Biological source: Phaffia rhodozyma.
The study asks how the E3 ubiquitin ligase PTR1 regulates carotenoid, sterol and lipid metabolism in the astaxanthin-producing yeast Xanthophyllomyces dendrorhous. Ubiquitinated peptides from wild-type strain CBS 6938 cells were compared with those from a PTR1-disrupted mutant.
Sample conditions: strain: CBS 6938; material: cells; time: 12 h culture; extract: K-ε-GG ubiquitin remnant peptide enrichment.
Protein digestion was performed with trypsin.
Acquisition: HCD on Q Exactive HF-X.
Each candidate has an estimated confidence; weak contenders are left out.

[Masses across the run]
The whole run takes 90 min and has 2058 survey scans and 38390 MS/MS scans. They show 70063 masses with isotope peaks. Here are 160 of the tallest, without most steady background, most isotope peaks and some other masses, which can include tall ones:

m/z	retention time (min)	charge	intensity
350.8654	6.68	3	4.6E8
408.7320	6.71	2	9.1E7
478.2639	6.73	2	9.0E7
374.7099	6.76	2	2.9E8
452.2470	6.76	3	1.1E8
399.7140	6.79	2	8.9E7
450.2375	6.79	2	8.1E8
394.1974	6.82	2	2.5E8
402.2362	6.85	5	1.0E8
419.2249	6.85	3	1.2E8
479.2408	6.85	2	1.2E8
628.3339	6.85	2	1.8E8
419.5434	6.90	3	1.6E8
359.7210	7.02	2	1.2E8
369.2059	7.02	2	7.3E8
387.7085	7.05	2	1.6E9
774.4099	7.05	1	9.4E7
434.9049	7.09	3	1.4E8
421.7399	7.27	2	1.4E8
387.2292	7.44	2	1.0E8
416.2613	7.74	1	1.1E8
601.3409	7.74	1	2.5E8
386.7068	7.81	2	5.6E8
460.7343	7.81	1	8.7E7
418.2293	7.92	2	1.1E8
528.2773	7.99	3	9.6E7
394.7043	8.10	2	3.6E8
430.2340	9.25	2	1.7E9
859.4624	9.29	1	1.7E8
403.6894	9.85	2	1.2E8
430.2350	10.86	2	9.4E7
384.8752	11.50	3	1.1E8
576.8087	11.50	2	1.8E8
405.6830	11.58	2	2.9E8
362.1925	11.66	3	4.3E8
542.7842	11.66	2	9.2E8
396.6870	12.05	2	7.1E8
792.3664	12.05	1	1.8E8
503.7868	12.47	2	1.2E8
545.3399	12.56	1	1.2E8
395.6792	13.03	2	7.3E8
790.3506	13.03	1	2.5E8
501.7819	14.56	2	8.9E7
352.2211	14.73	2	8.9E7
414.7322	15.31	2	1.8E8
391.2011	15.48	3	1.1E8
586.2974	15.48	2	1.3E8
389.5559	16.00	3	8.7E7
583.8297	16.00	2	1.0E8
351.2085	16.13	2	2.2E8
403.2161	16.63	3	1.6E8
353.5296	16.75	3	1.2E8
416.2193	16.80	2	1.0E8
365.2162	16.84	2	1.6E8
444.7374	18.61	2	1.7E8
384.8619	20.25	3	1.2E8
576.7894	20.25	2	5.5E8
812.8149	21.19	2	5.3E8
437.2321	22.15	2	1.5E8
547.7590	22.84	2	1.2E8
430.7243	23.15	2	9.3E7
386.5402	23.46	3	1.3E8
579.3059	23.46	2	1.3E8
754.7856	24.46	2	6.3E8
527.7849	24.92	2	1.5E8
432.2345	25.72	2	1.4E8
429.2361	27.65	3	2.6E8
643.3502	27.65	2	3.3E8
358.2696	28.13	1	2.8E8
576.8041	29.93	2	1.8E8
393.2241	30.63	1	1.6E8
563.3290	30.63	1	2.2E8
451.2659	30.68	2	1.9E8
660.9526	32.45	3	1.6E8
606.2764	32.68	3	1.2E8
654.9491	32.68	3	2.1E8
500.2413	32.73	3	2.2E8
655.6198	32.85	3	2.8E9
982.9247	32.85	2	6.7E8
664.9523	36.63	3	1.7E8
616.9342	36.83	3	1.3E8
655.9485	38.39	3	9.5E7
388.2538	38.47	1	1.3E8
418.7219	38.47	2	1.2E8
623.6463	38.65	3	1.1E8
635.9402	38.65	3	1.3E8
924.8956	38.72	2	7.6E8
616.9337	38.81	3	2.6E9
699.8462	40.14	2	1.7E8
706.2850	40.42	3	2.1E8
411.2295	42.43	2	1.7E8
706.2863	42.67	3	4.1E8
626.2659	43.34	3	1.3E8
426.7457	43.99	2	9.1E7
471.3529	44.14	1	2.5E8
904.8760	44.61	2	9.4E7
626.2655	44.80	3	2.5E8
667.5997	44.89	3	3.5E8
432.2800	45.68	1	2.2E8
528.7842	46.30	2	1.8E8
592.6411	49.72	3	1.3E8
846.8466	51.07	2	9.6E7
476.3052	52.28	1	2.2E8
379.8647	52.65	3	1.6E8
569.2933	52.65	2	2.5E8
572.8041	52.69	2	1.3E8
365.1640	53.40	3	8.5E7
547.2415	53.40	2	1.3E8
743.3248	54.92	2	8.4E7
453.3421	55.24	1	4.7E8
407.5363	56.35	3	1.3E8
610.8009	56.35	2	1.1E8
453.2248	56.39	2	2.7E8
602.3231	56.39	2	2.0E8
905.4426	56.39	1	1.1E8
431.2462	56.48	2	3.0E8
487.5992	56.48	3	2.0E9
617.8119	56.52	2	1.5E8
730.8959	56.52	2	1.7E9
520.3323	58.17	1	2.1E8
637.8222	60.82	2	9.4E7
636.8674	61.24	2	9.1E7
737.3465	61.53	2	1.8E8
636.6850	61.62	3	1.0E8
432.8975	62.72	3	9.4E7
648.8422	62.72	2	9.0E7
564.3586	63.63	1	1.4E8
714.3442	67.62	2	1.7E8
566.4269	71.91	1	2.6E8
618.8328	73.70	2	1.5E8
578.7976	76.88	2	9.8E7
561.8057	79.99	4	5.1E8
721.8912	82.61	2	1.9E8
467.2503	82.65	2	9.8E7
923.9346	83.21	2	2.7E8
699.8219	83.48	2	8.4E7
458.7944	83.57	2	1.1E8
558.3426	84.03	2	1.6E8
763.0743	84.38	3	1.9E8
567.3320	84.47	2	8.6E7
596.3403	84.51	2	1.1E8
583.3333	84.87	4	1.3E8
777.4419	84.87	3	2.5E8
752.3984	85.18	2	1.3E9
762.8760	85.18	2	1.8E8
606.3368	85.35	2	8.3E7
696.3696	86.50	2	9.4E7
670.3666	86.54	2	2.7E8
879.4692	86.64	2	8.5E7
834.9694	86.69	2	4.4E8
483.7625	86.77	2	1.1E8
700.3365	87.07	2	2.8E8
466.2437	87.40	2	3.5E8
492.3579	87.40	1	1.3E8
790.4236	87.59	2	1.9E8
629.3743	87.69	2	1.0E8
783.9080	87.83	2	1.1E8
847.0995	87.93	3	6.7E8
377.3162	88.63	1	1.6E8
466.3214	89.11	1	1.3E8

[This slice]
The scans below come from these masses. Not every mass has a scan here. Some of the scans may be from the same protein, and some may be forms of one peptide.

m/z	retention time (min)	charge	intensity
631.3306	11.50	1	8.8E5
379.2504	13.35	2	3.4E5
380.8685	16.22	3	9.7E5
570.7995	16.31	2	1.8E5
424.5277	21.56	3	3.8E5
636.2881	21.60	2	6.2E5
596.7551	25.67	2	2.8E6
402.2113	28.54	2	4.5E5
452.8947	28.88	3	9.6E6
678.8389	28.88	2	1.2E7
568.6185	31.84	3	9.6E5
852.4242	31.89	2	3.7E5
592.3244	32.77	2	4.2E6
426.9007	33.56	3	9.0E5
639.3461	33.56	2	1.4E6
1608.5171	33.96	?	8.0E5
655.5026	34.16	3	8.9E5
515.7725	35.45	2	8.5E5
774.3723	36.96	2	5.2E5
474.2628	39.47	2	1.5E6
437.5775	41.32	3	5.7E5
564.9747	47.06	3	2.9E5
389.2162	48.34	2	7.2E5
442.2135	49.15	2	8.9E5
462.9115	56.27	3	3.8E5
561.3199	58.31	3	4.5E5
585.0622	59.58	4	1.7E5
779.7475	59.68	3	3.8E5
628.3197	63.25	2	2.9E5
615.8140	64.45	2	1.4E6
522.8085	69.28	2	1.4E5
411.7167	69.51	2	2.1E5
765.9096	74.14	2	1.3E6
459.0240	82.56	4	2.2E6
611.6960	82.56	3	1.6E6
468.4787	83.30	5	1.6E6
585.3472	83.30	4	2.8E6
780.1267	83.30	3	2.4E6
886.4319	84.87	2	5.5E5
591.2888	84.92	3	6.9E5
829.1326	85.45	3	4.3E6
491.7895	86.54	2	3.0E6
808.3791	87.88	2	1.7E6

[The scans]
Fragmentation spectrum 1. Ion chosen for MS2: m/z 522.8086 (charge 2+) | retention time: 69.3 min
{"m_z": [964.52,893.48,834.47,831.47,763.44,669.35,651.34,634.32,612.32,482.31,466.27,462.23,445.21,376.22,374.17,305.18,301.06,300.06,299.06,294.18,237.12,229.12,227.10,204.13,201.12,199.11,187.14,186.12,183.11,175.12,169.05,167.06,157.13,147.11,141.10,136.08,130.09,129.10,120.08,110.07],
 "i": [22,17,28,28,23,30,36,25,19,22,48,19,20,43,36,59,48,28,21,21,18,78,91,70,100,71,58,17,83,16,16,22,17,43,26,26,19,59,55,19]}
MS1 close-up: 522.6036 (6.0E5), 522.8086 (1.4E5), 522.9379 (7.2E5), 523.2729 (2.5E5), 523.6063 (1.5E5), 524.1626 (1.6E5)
Annotated peaks:
  129.10 y1-H2O
  305.18 y5^2+
  120.08 immonium F
  466.27 y9^2+
  147.11 y1
  834.47 y8
  763.44 y7
  294.18 y2
  130.09 y1-NH3
Sequences that fit:
#1 LPAGPTLTFK - 95%
Source protein: RNA-binding protein required for 60S ribosomal subunit biogenesis (A0A0F7SNL9, Phaffia rhodozyma)

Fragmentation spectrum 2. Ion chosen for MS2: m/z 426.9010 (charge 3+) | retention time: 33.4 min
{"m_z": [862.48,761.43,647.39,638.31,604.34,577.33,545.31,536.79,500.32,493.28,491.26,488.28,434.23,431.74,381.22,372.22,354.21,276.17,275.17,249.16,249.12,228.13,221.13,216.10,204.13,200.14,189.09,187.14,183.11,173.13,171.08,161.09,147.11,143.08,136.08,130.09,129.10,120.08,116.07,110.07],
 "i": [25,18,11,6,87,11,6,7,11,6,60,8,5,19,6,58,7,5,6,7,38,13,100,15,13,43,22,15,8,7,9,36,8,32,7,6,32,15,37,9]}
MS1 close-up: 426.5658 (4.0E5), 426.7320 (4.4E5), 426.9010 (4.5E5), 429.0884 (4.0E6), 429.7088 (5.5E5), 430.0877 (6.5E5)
Annotated peaks:
  491.26 internal-TNFK
  372.22 y4
  161.09 a2
  129.10 y1-H2O
  862.48 y8
  189.09 b2
  431.74 y8^2+
  761.43 y7
  120.08 immonium F
  204.13 y2
  500.32 y5
  647.39 y6
  171.08 b2-H2O
  488.28 y9^2+
  147.11 y1
  536.79 y10-NH3^2+
  354.21 y4-H2O
  381.22 y7^2+
  130.09 y1-NH3
  545.31 y10^2+
  275.17 y3
Sequences that fit:
#1 STNLTNFKPAGK at M+1 - 99%
Source protein: Oxidative stress survival, Svf1-like (A0A0F7SLX1, Phaffia rhodozyma)

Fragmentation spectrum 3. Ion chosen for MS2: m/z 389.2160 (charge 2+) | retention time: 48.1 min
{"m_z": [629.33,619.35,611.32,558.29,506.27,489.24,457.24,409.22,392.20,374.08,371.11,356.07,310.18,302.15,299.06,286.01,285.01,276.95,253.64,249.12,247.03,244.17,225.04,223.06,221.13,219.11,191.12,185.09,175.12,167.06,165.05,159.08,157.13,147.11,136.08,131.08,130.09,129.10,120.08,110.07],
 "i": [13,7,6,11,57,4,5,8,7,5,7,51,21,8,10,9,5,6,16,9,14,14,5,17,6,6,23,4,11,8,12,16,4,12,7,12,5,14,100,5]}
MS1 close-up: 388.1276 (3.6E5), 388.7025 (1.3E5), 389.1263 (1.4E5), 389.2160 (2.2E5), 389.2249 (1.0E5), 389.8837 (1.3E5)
Annotated peaks:
  120.08 immonium F
  506.27 y4
  159.08 b2
  253.64 y4^2+
  244.17 a3
  131.08 a2
  175.12 y1
  409.22 y3
  619.35 y5
  489.24 y4-NH3
  185.09 internal-PS
Sequences that fit:
#1 SALPSFR - 90%
Source protein: RNA-binding protein required for 60S ribosomal subunit biogenesis (A0A0F7SNL9, Phaffia rhodozyma)

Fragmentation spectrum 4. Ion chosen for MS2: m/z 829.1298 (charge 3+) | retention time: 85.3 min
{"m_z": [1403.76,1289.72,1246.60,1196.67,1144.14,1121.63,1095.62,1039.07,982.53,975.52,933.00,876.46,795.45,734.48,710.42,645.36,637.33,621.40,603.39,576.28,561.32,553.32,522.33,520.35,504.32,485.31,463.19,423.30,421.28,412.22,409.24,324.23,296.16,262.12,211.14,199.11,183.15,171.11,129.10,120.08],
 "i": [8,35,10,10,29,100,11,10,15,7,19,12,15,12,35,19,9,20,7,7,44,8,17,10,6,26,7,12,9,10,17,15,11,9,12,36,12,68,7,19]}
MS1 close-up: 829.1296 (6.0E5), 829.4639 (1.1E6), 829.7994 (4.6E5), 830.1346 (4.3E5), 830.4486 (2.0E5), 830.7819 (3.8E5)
Annotated peaks:
  1121.63 y10
  171.11 a2
  561.32 y10^2+
  199.11 b2
  710.42 y6
  1289.72 y12
  1144.14 y21^2+
  485.31 y4
  621.40 b6
  120.08 immonium F
  933.00 y17^2+
  645.36 y12^2+
  409.24 b4
  522.33 b5
  795.45 y22^3+
  982.53 y18^2+
  324.23 internal-PLL
  211.14 internal-PL
  876.46 y16^2+
  423.30 internal-PLLV
  183.15 internal-PL-CO
  734.48 b7
  296.16 b3
  1095.62 y20^2+
  1039.07 y19^2+
  1196.67 b11
  520.35 internal-PPLLV
  412.22 internal-PGEK
  421.28 internal-PPLL
  637.33 internal-PGEKPQ
  262.12 internal-NF
  1403.76 y13
  129.10 y1-H2O
  603.39 b6-H2O
  463.19 internal-SNFN
  504.32 b5-H2O
Sequences that fit:
#1 TPPLLVLSNFNPAPGEKPQPQLK - 99%
Source protein: RNA-binding protein required for 60S ribosomal subunit biogenesis (A0A0F7SNL9, Phaffia rhodozyma)

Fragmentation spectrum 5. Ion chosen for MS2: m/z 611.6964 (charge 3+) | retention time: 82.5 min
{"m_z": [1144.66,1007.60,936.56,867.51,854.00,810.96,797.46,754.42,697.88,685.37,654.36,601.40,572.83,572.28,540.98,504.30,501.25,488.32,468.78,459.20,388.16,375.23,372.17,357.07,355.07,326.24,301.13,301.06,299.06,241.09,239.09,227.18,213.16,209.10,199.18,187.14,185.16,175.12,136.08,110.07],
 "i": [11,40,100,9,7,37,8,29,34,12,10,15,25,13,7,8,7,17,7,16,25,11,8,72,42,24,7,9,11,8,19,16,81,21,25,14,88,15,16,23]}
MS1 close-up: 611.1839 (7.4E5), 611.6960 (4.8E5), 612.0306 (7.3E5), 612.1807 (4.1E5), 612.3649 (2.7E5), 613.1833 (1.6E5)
Annotated peaks:
  936.56 y8
  185.16 a2
  213.16 b2
  1007.60 y9
  810.96 y14^2+
  697.88 y12^2+
  754.42 y13^2+
  388.16 internal-SYH
  572.83 y10^2+
  199.18 internal-LL-CO
  326.24 b3
  110.07 immonium H
  209.10 internal-HA
  488.32 y4
  136.08 immonium Y
  227.18 internal-LL
  459.20 internal-SYHA
  601.40 y5
  175.12 y1
  375.23 y3
  1144.66 y10
  654.36 y11^2+
  867.51 y15^2+
  504.30 y9^2+
  372.17 internal-YHA
  501.25 internal-ISYH
  301.13 internal-YH
  540.98 y14^3+
  468.78 y8^2+
Sequences that fit:
#1 VLLISYHAPTHLISIR - 99%
Source protein: RNA-binding protein required for 60S ribosomal subunit biogenesis (A0A0F7SNL9, Phaffia rhodozyma)

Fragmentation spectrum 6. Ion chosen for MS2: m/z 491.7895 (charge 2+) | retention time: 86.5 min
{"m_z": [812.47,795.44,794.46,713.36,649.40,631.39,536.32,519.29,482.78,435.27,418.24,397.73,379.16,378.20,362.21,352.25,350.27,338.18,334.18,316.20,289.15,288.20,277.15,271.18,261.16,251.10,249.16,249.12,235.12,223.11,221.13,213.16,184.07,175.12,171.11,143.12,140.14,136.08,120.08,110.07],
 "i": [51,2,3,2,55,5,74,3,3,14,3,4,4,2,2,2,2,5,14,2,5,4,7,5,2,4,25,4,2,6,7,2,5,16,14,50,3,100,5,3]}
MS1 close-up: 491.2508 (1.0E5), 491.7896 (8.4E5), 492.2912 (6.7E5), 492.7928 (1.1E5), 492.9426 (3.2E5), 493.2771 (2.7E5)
Annotated peaks:
  136.08 immonium Y
  536.32 y4
  649.40 y5
  812.47 y6
  143.12 a2
  249.16 internal-LY-CO
  175.12 y1
  334.18 b3
  435.27 y3
  171.11 b2
  277.15 internal-LY
  221.13 internal-TF-CO
  120.08 immonium F
  631.39 y5-H2O
  271.18 y2-NH3
  397.73 y6-H2O^2+
  249.12 internal-TF
  288.20 y2
  794.46 y6-H2O
  418.24 y3-NH3
  482.78 p-H2O^2+
  519.29 y4-NH3
  795.44 y6-NH3
  316.20 y5-H2O^2+
  261.16 internal-FL
  378.20 internal-YLT
  362.21 internal-LTF
Sequences that fit:
#1 GLYLTFLR - 99%
Source protein: Noc2-domain-containing protein (A0A0F7SXM1, Phaffia rhodozyma)

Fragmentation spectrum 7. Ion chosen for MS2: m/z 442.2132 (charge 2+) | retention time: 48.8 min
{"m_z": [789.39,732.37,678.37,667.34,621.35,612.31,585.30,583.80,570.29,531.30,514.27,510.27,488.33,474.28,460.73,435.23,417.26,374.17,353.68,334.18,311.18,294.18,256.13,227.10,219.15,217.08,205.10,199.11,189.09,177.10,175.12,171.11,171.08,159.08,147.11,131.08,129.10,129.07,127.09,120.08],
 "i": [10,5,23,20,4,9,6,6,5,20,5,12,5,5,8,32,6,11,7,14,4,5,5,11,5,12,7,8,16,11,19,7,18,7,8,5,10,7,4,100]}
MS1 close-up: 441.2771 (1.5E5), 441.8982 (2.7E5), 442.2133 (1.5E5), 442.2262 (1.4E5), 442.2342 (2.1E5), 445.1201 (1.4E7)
Annotated peaks:
  120.08 immonium F
  667.34 y5
  189.09 a2
  334.18 y5^2+
  217.08 b2
  374.17 internal-PEF
  129.10 y1-H2O
  147.11 y1
  294.18 y2
  570.29 y4
Sequences that fit:
#1 TDPEFFK - 55%
#2 other - 45%
Source protein: Noc2-domain-containing protein (A0A0F7SXM1, Phaffia rhodozyma), if the peptide is right

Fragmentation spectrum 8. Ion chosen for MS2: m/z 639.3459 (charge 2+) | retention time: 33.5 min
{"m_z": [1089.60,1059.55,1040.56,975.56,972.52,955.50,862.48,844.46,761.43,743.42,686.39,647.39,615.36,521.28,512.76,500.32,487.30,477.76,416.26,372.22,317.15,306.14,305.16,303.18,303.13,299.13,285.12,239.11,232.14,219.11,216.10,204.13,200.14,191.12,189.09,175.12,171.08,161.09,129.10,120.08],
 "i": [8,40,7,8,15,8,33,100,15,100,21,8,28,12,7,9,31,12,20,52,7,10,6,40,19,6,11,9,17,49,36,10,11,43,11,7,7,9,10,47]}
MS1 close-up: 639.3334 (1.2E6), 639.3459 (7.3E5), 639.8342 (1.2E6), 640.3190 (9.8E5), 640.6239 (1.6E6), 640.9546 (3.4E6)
Annotated peaks:
  844.46 y8-H2O
  372.22 y4
  120.08 immonium F
  862.48 y8
  303.13 b3
  761.43 y7
  285.12 b3-H2O
  189.09 b2
  129.10 y1-H2O
  204.13 y2
  500.32 y5
  161.09 a2
  647.39 y6
  975.56 y9
  1089.60 y10
  171.08 b2-H2O
Sequences that fit:
#1 STNLTNFKPAGK - 99%
Source protein: Oxidative stress survival, Svf1-like (A0A0F7SLX1, Phaffia rhodozyma)
Another precursor seems to contribute: FASQTGAQAIAGR (2+), giving y1 175.12, b2 219.11, y2 232.14, y3 303.18, b3 306.14, y4 416.26, y5 487.30, y6 615.36, y7 686.39, y8 743.42, y10 972.52, y11 1059.55

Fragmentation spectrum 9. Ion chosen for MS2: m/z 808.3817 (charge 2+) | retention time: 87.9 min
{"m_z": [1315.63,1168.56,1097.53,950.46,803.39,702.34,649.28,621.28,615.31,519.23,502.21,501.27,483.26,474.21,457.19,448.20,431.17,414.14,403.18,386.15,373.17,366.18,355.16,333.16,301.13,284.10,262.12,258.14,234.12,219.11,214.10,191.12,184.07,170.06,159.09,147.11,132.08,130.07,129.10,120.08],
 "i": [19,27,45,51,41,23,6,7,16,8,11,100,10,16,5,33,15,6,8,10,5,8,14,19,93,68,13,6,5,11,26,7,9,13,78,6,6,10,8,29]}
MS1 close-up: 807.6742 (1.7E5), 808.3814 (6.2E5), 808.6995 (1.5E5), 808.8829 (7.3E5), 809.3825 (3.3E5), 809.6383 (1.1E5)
Annotated peaks:
  501.27 y5
  301.13 b2
  159.09 immonium W
  284.10 b2-NH3
  950.46 y9
  1097.53 y10
  803.39 y8
  448.20 b3
  120.08 immonium F
  1168.56 y11
  702.34 y7
  1315.63 y12
  333.16 internal-NFA
  615.31 y6
  431.17 b3-NH3
  355.16 internal-PGAE
  262.12 internal-NF
  219.11 internal-FA
  502.21 b4-NH3
  483.26 y5-H2O
  519.23 b4
  129.10 y1-H2O
  366.18 internal-FAF
  191.12 internal-FA-CO
  147.11 y1
  649.28 b5-NH3
  258.14 y2-H2O
  234.12 internal-NF-CO
Sequences that fit:
#1 WNFAFFTSNPGAEK - 99%
Source protein: Oxidative stress survival, Svf1-like (A0A0F7SLX1, Phaffia rhodozyma)

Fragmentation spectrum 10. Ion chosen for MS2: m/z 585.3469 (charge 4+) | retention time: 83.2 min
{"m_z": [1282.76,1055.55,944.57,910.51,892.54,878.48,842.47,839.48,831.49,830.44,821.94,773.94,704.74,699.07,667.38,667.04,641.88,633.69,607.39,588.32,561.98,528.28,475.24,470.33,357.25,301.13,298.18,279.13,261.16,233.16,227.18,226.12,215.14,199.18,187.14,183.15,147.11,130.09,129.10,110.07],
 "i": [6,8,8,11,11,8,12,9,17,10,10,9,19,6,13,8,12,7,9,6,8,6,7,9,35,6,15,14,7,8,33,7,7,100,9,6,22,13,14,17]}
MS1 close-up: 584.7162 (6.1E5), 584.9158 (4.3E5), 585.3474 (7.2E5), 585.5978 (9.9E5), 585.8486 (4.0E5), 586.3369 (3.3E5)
Annotated peaks:
  199.18 a2
  357.25 y3
  227.18 b2
  147.11 y1
  704.74 y18^3+
  110.07 immonium H
  831.49 y7
  129.10 y1-H2O
  667.38 y17^3+ 13C
  130.09 y1-NH3
  641.88 y11^2+
  842.47 y14^2+
  470.33 y4
  187.14 internal-LT-CO
  607.39 y5
  773.94 y13^2+
  561.98 y14^3+
  667.04 y17^3+
  944.57 y8
  226.12 internal-PQ
  475.24 internal-LSHH
  215.14 internal-LT
  301.13 internal-HY
  1282.76 y11
Sequences that fit:
#1 IILTTLHYTPQLLSHHLPLK - 99%
Source protein: Noc2-domain-containing protein (A0A0F7SXM1, Phaffia rhodozyma)

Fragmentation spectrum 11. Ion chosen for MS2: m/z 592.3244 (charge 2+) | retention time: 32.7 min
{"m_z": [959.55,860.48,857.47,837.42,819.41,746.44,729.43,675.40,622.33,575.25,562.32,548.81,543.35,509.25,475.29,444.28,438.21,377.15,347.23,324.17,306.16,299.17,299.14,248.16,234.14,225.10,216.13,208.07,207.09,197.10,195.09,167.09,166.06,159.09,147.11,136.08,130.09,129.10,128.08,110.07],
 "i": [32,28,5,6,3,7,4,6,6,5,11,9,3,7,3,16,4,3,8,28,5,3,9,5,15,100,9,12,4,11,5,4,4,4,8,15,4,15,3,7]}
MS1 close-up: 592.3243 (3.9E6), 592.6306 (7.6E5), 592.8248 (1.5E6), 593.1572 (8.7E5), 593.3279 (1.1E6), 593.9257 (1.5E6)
Annotated peaks:
  225.10 b2
  959.55 y9
  324.17 b3
  860.48 y8
  234.14 y2
  129.10 y1-H2O
  562.32 y5
  197.10 a2
  548.81 y10^2+
  216.13 y2-H2O
  147.11 y1
  347.23 y3
  746.44 y7
  509.25 b5
  110.07 immonium H
  675.40 y6
  622.33 b6
  837.42 b8
  306.16 b3-H2O
  130.09 y1-NH3
  207.09 b2-H2O
  438.21 b4
  475.29 y4
  299.17 internal-NAL
  819.41 b8-H2O
Sequences that fit:
#1 SHVNALSQLSK - 99%
Source protein: Noc2-domain-containing protein (A0A0F7SXM1, Phaffia rhodozyma)

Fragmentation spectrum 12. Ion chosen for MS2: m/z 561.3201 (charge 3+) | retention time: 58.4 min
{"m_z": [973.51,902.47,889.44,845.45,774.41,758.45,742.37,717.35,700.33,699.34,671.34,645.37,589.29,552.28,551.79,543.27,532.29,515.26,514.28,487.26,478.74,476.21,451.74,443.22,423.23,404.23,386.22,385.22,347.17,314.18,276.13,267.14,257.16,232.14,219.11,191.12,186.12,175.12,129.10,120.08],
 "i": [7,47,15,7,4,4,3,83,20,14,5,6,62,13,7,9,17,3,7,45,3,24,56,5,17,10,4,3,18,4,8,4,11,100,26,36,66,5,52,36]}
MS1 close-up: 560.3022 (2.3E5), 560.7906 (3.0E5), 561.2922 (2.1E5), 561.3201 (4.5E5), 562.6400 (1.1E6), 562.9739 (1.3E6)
Annotated peaks:
  232.14 y2
  514.28 y6
  175.12 y1
  314.18 b6^2+
  386.22 y4
Sequences that fit:
#1 KVDRAGPVGATLAGGPGR at M+3 - 50%
#2 other - 50%
Source protein: Heat shock transcription factor (A0A0F7SF12, Phaffia rhodozyma), if the peptide is right

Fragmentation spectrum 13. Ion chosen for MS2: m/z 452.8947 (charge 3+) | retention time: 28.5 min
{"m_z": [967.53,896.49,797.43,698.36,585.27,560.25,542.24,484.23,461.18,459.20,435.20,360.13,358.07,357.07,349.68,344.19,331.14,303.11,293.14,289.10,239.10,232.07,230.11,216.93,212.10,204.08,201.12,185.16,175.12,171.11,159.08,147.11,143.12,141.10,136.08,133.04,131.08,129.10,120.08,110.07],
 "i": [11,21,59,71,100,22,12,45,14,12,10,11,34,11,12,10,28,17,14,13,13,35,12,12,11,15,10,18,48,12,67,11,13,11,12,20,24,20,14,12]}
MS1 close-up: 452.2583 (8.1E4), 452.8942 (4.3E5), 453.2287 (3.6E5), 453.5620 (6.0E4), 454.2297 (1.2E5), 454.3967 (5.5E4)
Annotated peaks:
  585.27 y5
  698.36 y6
  159.08 b2
  797.43 y7
  175.12 y1
  484.23 y4
  232.07 internal-AC[Carbamidomethyl]
  331.14 internal-C[Carbamidomethyl]AV
  131.08 a2
  560.25 b6
  896.49 y8
  133.04 immonium C(cam)
  303.11 internal-AC[Carbamidomethyl]A
  204.08 internal-AC[Carbamidomethyl]-CO
  293.14 y5^2+
  461.18 b5
  289.10 internal-GAC[Carbamidomethyl]
  143.12 internal-AV-CO
  542.24 b6-H2O
  110.07 immonium H
  349.68 y6^2+
  230.11 b3
  171.11 internal-AV
  360.13 internal-GAC[Carbamidomethyl]A
  967.53 y9
  212.10 b3-H2O
Sequences that fit:
#1 TGAC[Carbamidomethyl]AVVITGHDR - 99%
Source protein: Adenosine kinase (A0A0F7SSE1, Phaffia rhodozyma)

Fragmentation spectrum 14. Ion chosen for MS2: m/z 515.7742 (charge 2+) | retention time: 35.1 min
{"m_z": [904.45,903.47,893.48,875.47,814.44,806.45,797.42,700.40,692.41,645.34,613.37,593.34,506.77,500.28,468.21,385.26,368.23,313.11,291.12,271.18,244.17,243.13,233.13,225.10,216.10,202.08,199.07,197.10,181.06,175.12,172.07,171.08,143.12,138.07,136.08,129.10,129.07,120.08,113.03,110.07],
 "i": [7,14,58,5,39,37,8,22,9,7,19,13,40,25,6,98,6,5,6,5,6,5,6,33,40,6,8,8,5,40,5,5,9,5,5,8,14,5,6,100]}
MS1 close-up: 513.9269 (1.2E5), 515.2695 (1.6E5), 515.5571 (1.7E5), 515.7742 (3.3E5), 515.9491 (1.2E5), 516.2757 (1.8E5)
Annotated peaks:
  110.07 immonium H
  893.48 y8
  506.77 p-H2O^2+
  175.12 y1
  806.45 y7
  225.10 b2
  593.34 y5
  692.41 y6
  197.10 a2
  202.08 internal-SN
  271.18 y2-NH3
  120.08 immonium F
  875.47 y8-H2O
Sequences that fit:
#1 HSNVASFIR - 95%
Source protein: Heat shock transcription factor (A0A0F7SF12, Phaffia rhodozyma)
Another precursor seems to contribute: TNNSLDPIR (2+), giving b2 216.10, y3 385.26, y4 500.28, y5 613.37, y6 700.40, y7 814.44

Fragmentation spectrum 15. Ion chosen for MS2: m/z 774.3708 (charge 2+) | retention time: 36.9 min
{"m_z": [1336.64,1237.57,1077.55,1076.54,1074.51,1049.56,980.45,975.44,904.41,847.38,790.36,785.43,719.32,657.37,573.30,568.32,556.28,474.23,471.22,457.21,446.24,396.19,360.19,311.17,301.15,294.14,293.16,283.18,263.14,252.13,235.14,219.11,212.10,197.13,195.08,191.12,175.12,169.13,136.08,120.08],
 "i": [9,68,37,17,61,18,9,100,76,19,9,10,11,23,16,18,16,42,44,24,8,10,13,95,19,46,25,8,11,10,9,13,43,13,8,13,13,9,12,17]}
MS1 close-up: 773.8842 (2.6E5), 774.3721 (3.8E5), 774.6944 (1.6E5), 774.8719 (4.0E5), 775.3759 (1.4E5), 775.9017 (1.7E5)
Annotated peaks:
  975.44 y10
  311.17 b3
  904.41 y9
  1237.57 y12
  1074.51 y11
  294.14 b3-NH3
  212.10 b2
  474.23 b4
  293.16 b3-H2O
  457.21 b4-NH3
  847.38 y8
  556.28 b5-NH3
  573.30 b5
  175.12 y1
  197.13 internal-PV
  360.19 internal-PVY
  136.08 immonium Y
  719.32 y6
  263.14 internal-VY
  235.14 internal-VY-CO
  1336.64 y13
  169.13 internal-PV-CO
  790.36 y7
  446.24 a4
  195.08 b2-NH3
  283.18 a3
Sequences that fit:
#1 NPVYVAGGAAQNAC[Carbamidomethyl]R - 99%
Source protein: Adenosine kinase (A0A0F7SSE1, Phaffia rhodozyma)

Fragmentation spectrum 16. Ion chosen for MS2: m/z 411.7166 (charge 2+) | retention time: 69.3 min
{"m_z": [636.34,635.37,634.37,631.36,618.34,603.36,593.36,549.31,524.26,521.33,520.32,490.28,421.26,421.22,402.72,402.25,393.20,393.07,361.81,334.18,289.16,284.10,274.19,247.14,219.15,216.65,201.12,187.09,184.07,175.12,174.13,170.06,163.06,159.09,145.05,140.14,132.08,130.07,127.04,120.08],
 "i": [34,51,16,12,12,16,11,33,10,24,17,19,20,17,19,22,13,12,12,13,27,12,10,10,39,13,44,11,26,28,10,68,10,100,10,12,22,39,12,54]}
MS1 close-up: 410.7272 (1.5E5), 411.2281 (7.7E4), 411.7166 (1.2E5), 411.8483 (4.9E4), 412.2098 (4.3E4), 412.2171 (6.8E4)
Annotated peaks:
  159.09 immonium W
  120.08 immonium F
  636.34 y6
  549.31 y5
  175.12 y1
  289.16 y3
  402.25 y4
  618.34 y6-H2O
Sequences that fit:
#1 WSFIGGR - 99%
Source protein: NudC domain-containing protein 1 (A0A0F7SIK3, Phaffia rhodozyma)

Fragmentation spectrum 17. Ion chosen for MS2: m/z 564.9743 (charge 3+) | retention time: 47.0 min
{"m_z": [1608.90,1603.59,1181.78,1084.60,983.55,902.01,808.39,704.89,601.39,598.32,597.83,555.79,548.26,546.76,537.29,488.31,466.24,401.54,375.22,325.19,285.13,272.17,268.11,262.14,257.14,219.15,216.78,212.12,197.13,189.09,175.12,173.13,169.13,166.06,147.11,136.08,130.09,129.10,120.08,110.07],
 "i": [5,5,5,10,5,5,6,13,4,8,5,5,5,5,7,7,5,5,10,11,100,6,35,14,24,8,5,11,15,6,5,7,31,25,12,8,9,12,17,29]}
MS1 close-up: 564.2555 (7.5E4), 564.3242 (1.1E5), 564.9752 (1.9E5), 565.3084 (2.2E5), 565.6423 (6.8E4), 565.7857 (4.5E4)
Annotated peaks:
  285.13 b2
  169.13 internal-PV-CO
  110.07 immonium H
  257.14 a2
  120.08 immonium F
  197.13 internal-PV
  262.14 y2
  704.89 y13^2+
  147.11 y1
  129.10 y1-H2O
  325.19 internal-PVQ
  1084.60 y10
  375.22 y3
  130.09 y1-NH3
  598.32 y11-NH3^2+
  488.31 y4
  189.09 internal-TS
  983.55 y9
  546.76 b10^2+
  597.83 y11-H2O^2+
  601.39 y5
Sequences that fit:
#1 FHPVQTSTGHIIIDK - 99%
Source protein: Oxidative stress survival, Svf1-like (A0A0F7SLX1, Phaffia rhodozyma)

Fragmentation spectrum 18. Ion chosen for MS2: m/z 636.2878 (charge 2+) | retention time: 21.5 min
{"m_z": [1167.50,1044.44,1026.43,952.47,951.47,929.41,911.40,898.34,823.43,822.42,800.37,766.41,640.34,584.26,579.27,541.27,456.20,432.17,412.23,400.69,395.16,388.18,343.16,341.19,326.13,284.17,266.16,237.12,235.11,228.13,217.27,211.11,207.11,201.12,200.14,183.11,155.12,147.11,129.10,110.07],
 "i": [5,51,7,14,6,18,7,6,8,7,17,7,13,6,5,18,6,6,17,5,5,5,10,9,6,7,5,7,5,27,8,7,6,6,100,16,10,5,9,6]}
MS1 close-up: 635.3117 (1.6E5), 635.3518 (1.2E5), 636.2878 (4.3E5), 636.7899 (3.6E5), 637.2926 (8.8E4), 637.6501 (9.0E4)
Annotated peaks:
  200.14 a2
  1044.44 y9
  228.13 b2
  541.27 y5
  929.41 y8
  412.23 y4
  800.37 y7
  640.34 y6
  343.16 b3
  341.19 y3
  129.10 y1-H2O
  284.17 y2
  1026.43 y9-H2O
  911.40 y8-H2O
  211.11 b2-NH3
  326.13 b3-NH3
  110.07 immonium H
  456.20 y8-H2O^2+
  147.11 y1
  579.27 y10^2+
  266.16 y2-H2O
  400.69 y7^2+
Sequences that fit:
#1 NLDEC[Carbamidomethyl]VEAGHK - 99%
Source protein: Adenosine kinase (A0A0F7SSE1, Phaffia rhodozyma)

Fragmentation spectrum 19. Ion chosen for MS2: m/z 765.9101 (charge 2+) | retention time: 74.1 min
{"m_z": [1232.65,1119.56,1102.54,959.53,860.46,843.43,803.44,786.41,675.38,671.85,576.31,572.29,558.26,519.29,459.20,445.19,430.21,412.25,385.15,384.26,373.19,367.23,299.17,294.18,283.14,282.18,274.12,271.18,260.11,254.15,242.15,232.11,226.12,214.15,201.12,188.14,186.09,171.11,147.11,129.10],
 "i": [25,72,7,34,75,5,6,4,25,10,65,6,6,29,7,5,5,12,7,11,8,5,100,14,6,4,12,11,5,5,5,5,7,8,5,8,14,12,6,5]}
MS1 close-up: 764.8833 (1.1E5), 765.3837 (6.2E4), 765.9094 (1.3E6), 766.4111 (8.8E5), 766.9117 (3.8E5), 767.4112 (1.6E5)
Annotated peaks:
  299.17 b3
  860.46 y8
  1119.56 y10
  576.31 y5
  959.53 y9
  519.29 y4
  675.38 y6
  1232.65 y11
  186.09 internal-GQ
  294.18 y2
  171.11 b2
  274.12 internal-IC[Carbamidomethyl]
  412.25 b4
  271.18 a3
  384.26 a4
  214.15 internal-QI-CO
  373.19 internal-IC[Carbamidomethyl]V
  459.20 internal-GQIC[Carbamidomethyl]
  226.12 internal-PQ
  1102.54 y10-NH3
  147.11 y1
  803.44 y7
  283.14 internal-GPQ
  572.29 b5
  260.11 internal-C[Carbamidomethyl]V
  430.21 internal-IC[Carbamidomethyl]VG
  129.10 y1-H2O
  445.19 internal-C[Carbamidomethyl]VGQ
  232.11 internal-C[Carbamidomethyl]V-CO
  242.15 internal-QI
  254.15 internal-VGP
  843.43 y8-NH3
  786.41 y7-NH3
Sequences that fit:
#1 LGQIC[Carbamidomethyl]VGQVGPQFK - 99%
Source protein: Adenosine kinase (A0A0F7SSE1, Phaffia rhodozyma)

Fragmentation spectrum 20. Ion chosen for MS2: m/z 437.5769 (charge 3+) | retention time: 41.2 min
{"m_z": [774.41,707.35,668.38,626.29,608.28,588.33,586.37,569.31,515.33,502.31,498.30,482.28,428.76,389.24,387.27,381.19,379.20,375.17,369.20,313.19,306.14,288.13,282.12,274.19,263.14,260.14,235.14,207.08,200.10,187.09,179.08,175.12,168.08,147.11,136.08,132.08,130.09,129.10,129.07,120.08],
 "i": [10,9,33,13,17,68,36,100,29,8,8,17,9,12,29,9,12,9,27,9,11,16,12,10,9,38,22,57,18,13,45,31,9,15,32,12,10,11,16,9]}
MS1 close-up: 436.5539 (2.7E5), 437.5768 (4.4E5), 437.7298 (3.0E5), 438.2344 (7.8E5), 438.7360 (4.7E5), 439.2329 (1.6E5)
Annotated peaks:
  586.37 y5
  175.12 y1
  515.33 y4
  387.27 y3
  608.28 b7-H2O
  626.29 b7
  282.12 b3
  274.19 y2
  707.35 b8-H2O
  313.19 internal-AQL
  381.19 b4
  498.30 y4-NH3
Sequences that fit:
#1 SGHVGTSVAQLVR - 99%
Source protein: RNA-binding protein required for 60S ribosomal subunit biogenesis (A0A0F7SNL9, Phaffia rhodozyma)

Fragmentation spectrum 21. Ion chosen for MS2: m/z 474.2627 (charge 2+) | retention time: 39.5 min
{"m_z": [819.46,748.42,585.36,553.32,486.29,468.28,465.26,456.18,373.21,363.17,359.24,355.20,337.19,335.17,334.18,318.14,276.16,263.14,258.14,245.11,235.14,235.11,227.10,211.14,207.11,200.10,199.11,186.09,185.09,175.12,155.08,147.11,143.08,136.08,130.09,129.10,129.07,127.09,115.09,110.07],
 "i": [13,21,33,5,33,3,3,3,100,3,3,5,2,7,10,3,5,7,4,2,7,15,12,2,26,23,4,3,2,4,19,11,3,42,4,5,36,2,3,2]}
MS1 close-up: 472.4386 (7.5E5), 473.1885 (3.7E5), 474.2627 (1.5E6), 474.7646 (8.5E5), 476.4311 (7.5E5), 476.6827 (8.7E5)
Annotated peaks:
  373.21 y3
  136.08 immonium Y
  129.07 b2
  585.36 y5
  486.29 y4
  207.11 internal-AY-CO
  200.10 b3
  748.42 y6
  235.11 internal-AY
  819.46 y7
  227.10 internal-PE
  147.11 y1
  334.18 internal-AYV
  235.14 internal-YV-CO
  263.14 internal-YV
  335.17 a4
  276.16 y2
  355.20 y3-H2O
  129.10 y1-H2O
  130.09 y1-NH3
  199.11 internal-PE-CO
  258.14 y2-H2O
  468.28 y4-H2O
  363.17 b4
  143.08 internal-AA
  115.09 internal-AA-CO
  465.26 p-H2O^2+
  211.14 internal-LP
Sequences that fit:
#1 GAAYVLPEK - 99%
Source protein: Adenosine kinase (A0A0F7SSE1, Phaffia rhodozyma)

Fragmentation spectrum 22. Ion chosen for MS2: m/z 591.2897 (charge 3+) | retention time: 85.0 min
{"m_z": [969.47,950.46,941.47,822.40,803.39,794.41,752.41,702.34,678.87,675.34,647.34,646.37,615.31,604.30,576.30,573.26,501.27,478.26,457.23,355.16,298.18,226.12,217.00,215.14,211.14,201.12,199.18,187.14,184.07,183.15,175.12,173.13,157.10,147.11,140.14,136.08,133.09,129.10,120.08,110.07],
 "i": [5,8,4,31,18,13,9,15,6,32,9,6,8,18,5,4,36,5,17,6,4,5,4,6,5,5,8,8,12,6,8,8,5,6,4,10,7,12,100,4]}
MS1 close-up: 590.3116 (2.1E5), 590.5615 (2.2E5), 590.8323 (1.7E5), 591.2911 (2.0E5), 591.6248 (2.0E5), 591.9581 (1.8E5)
Compared with scan 9, this peptide measures about 156.10 Da heavier. The peaks in common include scan 9's y1, y5, y6, y7, y8 and y9. Shifted by that mass: scan 9's b2 to 457.23 (b3 here), b3 to 604.30 (b4 here), b4 to 675.34 (b5 here).
Annotated peaks:
  120.08 immonium F
  501.27 y5
  675.34 b5
  822.40 b6
  604.30 b4
  803.39 y8
  457.23 b3
  702.34 y7
  794.41 a6
  129.10 y1-H2O
  647.34 a5
  950.46 y9
  615.31 y6
  147.11 y1
  355.16 internal-PGAE
  969.47 b7
  576.30 a4
  226.12 internal-PGA
  941.47 a7
Sequences that fit:
#1 RWNFAFFTSNPGAEK - 99%
Source protein: Oxidative stress survival, Svf1-like (A0A0F7SLX1, Phaffia rhodozyma)

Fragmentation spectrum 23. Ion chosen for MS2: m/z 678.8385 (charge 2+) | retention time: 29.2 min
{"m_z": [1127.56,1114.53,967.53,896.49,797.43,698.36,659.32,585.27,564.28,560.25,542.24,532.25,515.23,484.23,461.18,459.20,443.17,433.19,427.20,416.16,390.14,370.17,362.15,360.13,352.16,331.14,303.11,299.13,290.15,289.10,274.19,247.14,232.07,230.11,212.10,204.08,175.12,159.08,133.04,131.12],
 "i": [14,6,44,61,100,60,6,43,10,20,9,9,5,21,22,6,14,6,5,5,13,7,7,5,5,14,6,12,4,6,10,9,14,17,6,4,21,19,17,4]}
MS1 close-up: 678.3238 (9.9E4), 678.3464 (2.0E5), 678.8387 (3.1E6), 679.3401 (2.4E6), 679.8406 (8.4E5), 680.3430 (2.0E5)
Same neutral mass as scan 13, in a different charge state. Recurring here: scan 13's b6, y1, y4, y5, y6, y7, y8 and y9.
Annotated peaks:
  797.43 y7
  896.49 y8
  698.36 y6
  967.53 y9
  585.27 y5
  461.18 b5
  484.23 y4
  175.12 y1
  560.25 b6
  159.08 b2
  133.04 immonium C(cam)
  230.11 b3
  232.07 internal-AC[Carbamidomethyl]
  443.17 b5-H2O
  331.14 internal-C[Carbamidomethyl]AV
  1127.56 y10
  390.14 b4
  564.28 y10^2+
  532.25 a6
  542.24 b6-H2O
  362.15 a4
  659.32 b7
  433.19 a5
  289.10 internal-GAC[Carbamidomethyl]
  303.11 internal-AC[Carbamidomethyl]A
  212.10 b3-H2O
  360.13 internal-GAC[Carbamidomethyl]A
  427.20 y3
  204.08 internal-AC[Carbamidomethyl]-CO
  290.15 y2
Sequences that fit:
#1 TGAC[Carbamidomethyl]AVVITGHDR - 99%
Source protein: Adenosine kinase (A0A0F7SSE1, Phaffia rhodozyma)

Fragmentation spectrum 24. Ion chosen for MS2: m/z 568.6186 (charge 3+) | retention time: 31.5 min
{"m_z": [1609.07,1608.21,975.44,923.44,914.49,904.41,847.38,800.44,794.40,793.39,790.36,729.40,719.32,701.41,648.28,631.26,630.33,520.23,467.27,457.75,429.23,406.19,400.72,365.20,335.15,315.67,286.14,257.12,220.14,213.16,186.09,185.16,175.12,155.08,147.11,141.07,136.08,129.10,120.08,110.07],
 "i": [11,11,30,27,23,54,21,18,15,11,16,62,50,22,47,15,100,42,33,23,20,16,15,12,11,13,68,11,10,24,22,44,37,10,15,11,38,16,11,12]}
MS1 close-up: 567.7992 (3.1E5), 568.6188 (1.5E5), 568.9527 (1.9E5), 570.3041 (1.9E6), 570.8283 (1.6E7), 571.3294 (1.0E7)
Relative to scan 15, this peptide measures about 156.11 Da heavier. The peaks in common include that scan's y1, y6, y7, y8, y9 and y10. Shifted by that mass: scan 15's b3 to 467.27 (b4 here), b4 to 630.33 (b5 here), b5 to 729.40 (b6 here).
Annotated peaks:
  630.33 b5
  729.40 b6
  904.41 y9
  719.32 y6
  648.28 y5
  520.23 y4
  136.08 immonium Y
  175.12 y1
  467.27 b4
  975.44 y10
  457.75 b9^2+
  914.49 b9
  186.09 internal-NA
  701.41 a6
  847.38 y8
  429.23 b8^2+
  800.44 b7
  790.36 y7
  406.19 y3
  400.72 b7^2+
  631.26 y5-NH3
  315.67 b5^2+
  365.20 b6^2+
  335.15 y2
  257.12 internal-AGGA
Sequences that fit:
#1 RNPVYVAGGAAQNAC[Carbamidomethyl]R - 99%
Source protein: Adenosine kinase (A0A0F7SSE1, Phaffia rhodozyma)

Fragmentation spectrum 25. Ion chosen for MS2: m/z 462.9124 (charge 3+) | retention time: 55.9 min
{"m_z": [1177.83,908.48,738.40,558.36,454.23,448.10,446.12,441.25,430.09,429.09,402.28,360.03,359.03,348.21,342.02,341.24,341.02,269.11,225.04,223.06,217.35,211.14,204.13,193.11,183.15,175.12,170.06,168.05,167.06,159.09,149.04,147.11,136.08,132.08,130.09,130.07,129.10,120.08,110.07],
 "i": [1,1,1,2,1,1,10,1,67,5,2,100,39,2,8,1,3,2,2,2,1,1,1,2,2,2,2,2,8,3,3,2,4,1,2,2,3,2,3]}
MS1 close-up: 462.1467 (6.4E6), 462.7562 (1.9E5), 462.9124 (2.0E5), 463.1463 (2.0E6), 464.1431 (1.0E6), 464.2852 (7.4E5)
Annotated peaks:
  136.08 immonium Y
  110.07 immonium H
  269.11 b2
  175.12 y1
  402.28 y3
  908.48 y7
Sequences that fit:
#1 HMPIYDDIVKR - 90%
Source protein: Adenosine kinase (A0A0F7SSE1, Phaffia rhodozyma)

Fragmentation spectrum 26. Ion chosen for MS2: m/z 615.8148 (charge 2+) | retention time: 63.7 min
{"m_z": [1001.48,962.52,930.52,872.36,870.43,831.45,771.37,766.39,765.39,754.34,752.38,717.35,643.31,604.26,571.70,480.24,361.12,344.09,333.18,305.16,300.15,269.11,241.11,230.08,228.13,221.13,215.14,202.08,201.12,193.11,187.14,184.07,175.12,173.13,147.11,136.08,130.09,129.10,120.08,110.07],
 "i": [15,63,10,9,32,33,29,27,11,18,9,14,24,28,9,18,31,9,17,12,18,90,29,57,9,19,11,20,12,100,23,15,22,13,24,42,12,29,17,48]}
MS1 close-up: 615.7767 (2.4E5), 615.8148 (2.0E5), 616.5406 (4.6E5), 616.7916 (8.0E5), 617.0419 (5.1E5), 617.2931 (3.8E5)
Annotated peaks:
  269.11 b2
  962.52 y8
  110.07 immonium H
  136.08 immonium Y
  129.10 y1-H2O
  241.11 a2
  604.26 internal-PIYDD
  147.11 y1
  717.35 internal-PIYDDI
  130.09 y1-NH3
  872.36 b7
  752.38 y6
Sequences that fit:
#1 HMPIYDDIVK - 90%
Source protein: Adenosine kinase (A0A0F7SSE1, Phaffia rhodozyma)
Another precursor seems to contribute: NDMVQYFGEK (2+), giving b2 230.08, y3 333.18, b3 361.12, y4 480.24, y5 643.31, y6 771.37, y7 870.43, y8 1001.48

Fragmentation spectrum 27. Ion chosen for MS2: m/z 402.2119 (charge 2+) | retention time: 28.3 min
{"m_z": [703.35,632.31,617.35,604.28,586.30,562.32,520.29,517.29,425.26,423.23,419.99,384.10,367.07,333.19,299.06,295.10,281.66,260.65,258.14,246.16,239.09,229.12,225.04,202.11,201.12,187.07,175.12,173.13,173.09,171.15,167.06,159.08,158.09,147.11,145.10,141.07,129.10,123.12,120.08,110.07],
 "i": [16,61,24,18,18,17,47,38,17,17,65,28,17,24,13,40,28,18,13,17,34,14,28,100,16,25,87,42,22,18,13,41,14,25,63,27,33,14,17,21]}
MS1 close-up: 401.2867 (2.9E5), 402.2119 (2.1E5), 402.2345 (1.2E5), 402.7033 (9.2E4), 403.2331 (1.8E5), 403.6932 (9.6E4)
Annotated peaks: no ion series assigned
Sequences that fit: not identified

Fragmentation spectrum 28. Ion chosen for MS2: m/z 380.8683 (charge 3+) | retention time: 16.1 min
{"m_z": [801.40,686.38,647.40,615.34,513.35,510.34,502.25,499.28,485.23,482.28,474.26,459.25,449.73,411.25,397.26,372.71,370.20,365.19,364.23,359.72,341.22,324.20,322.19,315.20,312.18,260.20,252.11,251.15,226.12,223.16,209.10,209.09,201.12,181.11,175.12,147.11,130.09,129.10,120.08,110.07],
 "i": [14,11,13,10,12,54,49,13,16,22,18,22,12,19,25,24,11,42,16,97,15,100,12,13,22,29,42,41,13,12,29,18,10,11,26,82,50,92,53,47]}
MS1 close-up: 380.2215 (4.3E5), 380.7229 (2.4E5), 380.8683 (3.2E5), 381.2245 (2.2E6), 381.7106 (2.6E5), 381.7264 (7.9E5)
Annotated peaks:
  120.08 immonium F
  110.07 immonium H
  175.12 y1
  312.18 y2
  482.28 y4
  411.25 y3
  801.40 y7
  226.12 b2-NH3
  449.73 y8^2+
  322.19 b3-H2O
  686.38 y6
Sequences that fit:
#1 NKPDGFAVHR - 99%
Source protein: Oxidative stress survival, Svf1-like (A0A0F7SLX1, Phaffia rhodozyma)

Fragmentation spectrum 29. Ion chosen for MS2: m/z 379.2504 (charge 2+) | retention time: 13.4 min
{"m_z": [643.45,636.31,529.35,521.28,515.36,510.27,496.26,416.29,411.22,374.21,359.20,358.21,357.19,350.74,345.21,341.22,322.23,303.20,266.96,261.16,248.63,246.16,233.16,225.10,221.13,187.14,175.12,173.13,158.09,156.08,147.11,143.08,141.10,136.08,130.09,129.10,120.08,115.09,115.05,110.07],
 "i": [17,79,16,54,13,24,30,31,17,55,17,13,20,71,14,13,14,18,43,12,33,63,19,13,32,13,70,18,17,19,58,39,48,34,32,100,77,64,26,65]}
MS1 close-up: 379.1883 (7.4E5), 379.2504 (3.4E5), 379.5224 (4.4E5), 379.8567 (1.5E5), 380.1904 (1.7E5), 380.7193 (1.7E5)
Annotated peaks:
  129.10 y1-H2O
  350.74 y7^2+
  147.11 y1
  130.09 y1-NH3
  115.05 b2
  643.45 y6
  322.23 y6^2+
Sequences that fit:
#1 GGVGKLVK - 35%
#2 other - 65%
Source protein: NudC domain-containing protein 1 (A0A0F7SIK3, Phaffia rhodozyma), if the peptide is right

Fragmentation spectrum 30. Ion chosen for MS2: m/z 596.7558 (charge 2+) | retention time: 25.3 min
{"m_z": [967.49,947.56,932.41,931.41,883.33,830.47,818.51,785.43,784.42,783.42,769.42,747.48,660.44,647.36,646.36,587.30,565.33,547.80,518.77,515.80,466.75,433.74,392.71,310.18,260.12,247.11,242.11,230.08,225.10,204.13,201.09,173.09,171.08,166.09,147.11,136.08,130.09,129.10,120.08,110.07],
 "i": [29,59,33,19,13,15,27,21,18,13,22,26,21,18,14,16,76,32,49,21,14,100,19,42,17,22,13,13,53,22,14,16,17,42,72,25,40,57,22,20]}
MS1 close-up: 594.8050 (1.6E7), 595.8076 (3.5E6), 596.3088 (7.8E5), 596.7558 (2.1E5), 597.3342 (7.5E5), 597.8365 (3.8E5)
Annotated peaks:
  147.11 y1
  129.10 y1-H2O
  225.10 b4-H2O
  310.18 y2
  130.09 y1-NH3
  136.08 immonium Y
  110.07 immonium H
  883.33 b9
Sequences that fit:
#1 GGAGSWHDDYK - 60%
#2 other - 40%
Source protein: Rna-binding protein cwf29 (A0A0F7SHI5, Phaffia rhodozyma), if the peptide is right

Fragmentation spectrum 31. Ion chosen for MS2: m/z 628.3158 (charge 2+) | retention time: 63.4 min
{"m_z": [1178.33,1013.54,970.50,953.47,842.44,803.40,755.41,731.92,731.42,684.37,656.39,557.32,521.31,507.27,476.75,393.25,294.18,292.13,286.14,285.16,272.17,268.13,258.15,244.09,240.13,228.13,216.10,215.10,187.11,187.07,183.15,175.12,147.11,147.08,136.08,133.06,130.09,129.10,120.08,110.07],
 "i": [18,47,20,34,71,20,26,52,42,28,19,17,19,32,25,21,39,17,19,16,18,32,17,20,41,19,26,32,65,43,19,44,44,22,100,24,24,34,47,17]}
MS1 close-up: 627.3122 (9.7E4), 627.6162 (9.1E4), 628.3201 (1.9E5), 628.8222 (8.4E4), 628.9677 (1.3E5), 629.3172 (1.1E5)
Annotated peaks:
  136.08 immonium Y
  842.44 y7
  120.08 immonium F
  147.11 y1
  187.07 b2
  294.18 y2
  129.10 y1-H2O
  953.47 y8-NH3
  268.13 b3-H2O
  684.37 y5
  216.10 internal-QS
  755.41 y6
  476.75 y8-H2O^2+
  130.09 y1-NH3
  393.25 y3
  970.50 y8
  521.31 y4
  228.13 internal-VQ
  286.14 b3
  258.15 a3
  292.13 internal-YQ
  285.16 internal-GVQ
Sequences that fit:
#1 EGVQSAYQVFK - 90%
Source protein: Adenosine kinase (A0A0F7SSE1, Phaffia rhodozyma)

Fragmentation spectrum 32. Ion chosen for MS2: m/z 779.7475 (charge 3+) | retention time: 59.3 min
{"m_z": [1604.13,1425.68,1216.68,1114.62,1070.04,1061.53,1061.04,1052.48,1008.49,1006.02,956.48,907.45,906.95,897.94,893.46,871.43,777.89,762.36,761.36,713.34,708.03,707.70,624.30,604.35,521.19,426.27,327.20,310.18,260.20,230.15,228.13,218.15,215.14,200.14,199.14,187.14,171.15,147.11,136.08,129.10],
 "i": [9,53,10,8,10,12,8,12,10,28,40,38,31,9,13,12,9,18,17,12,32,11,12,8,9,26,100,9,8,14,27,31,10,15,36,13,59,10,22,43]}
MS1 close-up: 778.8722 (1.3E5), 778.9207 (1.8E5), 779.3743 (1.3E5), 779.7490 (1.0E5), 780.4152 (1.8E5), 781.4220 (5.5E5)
Annotated peaks:
  327.20 b3
  171.15 a2
  1425.68 y11
  129.10 y1-H2O
  956.48 y16^2+
  907.45 y15^2+ 13C
  199.14 b2
  906.95 y15^2+
  218.15 y2
  1006.02 y17^2+
  228.13 internal-VQ
  426.27 b4
  136.08 immonium Y
  761.36 y6
  200.14 y2-H2O
  230.15 internal-TK
  871.43 y14^2+
  624.30 y5
  1052.48 y8
  1061.53 y18-NH3^2+
  713.34 y11^2+
  1070.04 y18^2+
  147.11 y1
  897.94 y15-H2O^2+
  310.18 b3-NH3
  1061.04 y18-H2O^2+
Sequences that fit:
#1 VVQVVASTKPYIYQHYQDAK - 99%
Source protein: Oxidative stress survival, Svf1-like (A0A0F7SLX1, Phaffia rhodozyma)

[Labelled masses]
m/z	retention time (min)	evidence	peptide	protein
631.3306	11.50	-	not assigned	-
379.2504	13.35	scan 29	GGVGKLVK (only a guess)	NudC domain-containing protein 1 (A0A0F7SIK3), if the peptide is right
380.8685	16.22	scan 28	NKPDGFAVHR	Oxidative stress survival, Svf1-like (A0A0F7SLX1)
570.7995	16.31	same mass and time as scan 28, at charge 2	NKPDGFAVHR	Oxidative stress survival, Svf1-like (A0A0F7SLX1)
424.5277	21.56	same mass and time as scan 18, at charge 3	NLDEC[Carbamidomethyl]VEAGHK	Adenosine kinase (A0A0F7SSE1)
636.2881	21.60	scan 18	NLDEC[Carbamidomethyl]VEAGHK	Adenosine kinase (A0A0F7SSE1)
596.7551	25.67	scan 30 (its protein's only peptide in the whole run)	GGAGSWHDDYK (uncertain)	Rna-binding protein cwf29 (A0A0F7SHI5), if the peptide is right (rests on one peptide)
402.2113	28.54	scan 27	not assigned	-
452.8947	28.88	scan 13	TGAC[Carbamidomethyl]AVVITGHDR	Adenosine kinase (A0A0F7SSE1)
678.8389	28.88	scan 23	TGAC[Carbamidomethyl]AVVITGHDR	Adenosine kinase (A0A0F7SSE1)
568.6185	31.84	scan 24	RNPVYVAGGAAQNAC[Carbamidomethyl]R	Adenosine kinase (A0A0F7SSE1)
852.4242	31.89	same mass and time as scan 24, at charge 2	RNPVYVAGGAAQNAC[Carbamidomethyl]R	Adenosine kinase (A0A0F7SSE1)
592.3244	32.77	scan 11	SHVNALSQLSK	Noc2-domain-containing protein (A0A0F7SXM1)
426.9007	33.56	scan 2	STNLTNFKPAGK at M+1	Oxidative stress survival, Svf1-like (A0A0F7SLX1)
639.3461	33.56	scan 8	STNLTNFKPAGK	Oxidative stress survival, Svf1-like (A0A0F7SLX1)
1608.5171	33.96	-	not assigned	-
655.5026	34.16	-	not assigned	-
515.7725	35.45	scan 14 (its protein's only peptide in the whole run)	HSNVASFIR	Heat shock transcription factor (A0A0F7SF12) (rests on one peptide)
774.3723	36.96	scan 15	NPVYVAGGAAQNAC[Carbamidomethyl]R	Adenosine kinase (A0A0F7SSE1)
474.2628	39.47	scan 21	GAAYVLPEK	Adenosine kinase (A0A0F7SSE1)
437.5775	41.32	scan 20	SGHVGTSVAQLVR	RNA-binding protein required for 60S ribosomal subunit biogenesis (A0A0F7SNL9)
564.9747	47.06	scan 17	FHPVQTSTGHIIIDK	Oxidative stress survival, Svf1-like (A0A0F7SLX1)
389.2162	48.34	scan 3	SALPSFR	RNA-binding protein required for 60S ribosomal subunit biogenesis (A0A0F7SNL9)
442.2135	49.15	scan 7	TDPEFFK (uncertain)	Noc2-domain-containing protein (A0A0F7SXM1), if the peptide is right
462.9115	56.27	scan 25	HMPIYDDIVKR	Adenosine kinase (A0A0F7SSE1)
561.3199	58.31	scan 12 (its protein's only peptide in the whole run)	KVDRAGPVGATLAGGPGR at M+3 (only a guess)	Heat shock transcription factor (A0A0F7SF12), if the peptide is right (rests on one peptide)
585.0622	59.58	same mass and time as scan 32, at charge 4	VVQVVASTKPYIYQHYQDAK	Oxidative stress survival, Svf1-like (A0A0F7SLX1)
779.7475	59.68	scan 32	VVQVVASTKPYIYQHYQDAK	Oxidative stress survival, Svf1-like (A0A0F7SLX1)
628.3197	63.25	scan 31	EGVQSAYQVFK	Adenosine kinase (A0A0F7SSE1)
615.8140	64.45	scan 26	HMPIYDDIVK	Adenosine kinase (A0A0F7SSE1)
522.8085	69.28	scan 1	LPAGPTLTFK	RNA-binding protein required for 60S ribosomal subunit biogenesis (A0A0F7SNL9)
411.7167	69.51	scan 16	WSFIGGR	NudC domain-containing protein 1 (A0A0F7SIK3)
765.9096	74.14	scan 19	LGQIC[Carbamidomethyl]VGQVGPQFK	Adenosine kinase (A0A0F7SSE1)
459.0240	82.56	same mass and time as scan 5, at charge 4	VLLISYHAPTHLISIR	RNA-binding protein required for 60S ribosomal subunit biogenesis (A0A0F7SNL9)
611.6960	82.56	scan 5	VLLISYHAPTHLISIR	RNA-binding protein required for 60S ribosomal subunit biogenesis (A0A0F7SNL9)
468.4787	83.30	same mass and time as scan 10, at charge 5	IILTTLHYTPQLLSHHLPLK	Noc2-domain-containing protein (A0A0F7SXM1)
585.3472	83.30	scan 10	IILTTLHYTPQLLSHHLPLK	Noc2-domain-containing protein (A0A0F7SXM1)
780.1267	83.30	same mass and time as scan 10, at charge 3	IILTTLHYTPQLLSHHLPLK	Noc2-domain-containing protein (A0A0F7SXM1)
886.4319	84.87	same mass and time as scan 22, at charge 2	RWNFAFFTSNPGAEK	Oxidative stress survival, Svf1-like (A0A0F7SLX1)
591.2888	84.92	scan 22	RWNFAFFTSNPGAEK	Oxidative stress survival, Svf1-like (A0A0F7SLX1)
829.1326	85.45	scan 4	TPPLLVLSNFNPAPGEKPQPQLK	RNA-binding protein required for 60S ribosomal subunit biogenesis (A0A0F7SNL9)
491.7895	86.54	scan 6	GLYLTFLR	Noc2-domain-containing protein (A0A0F7SXM1)
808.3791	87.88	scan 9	WNFAFFTSNPGAEK	Oxidative stress survival, Svf1-like (A0A0F7SLX1)

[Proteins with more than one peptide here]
- Scans 1, 3, 4, 5 and 20: 5 peptides of RNA-binding protein required for 60S ribosomal subunit biogenesis (A0A0F7SNL9, Phaffia rhodozyma). These scans cover residues 32-44, 100-109, 138-160, 178-184 and 186-201 of its 522 residues.
- Scans 2, 8, 9, 17, 22, 28 and 32: 6 peptides of Oxidative stress survival, Svf1-like (A0A0F7SLX1, Phaffia rhodozyma). These scans cover residues 99-110, 174-198, 224-238 and 369-388 of its 414 residues.
- Scans 6, 10 and 11: 3 peptides of Noc2-domain-containing protein (A0A0F7SXM1, Phaffia rhodozyma). These scans cover residues 126-136, 298-317 and 428-435 of its 784 residues. Scan 7 may belong here too.
- Scans 13, 15, 18, 19, 21, 23, 24, 25, 26 and 31: 9 peptides of Adenosine kinase (A0A0F7SSE1, Phaffia rhodozyma). These scans cover residues 41-75, 99-109, 113-125 and 320-344 of its 351 residues.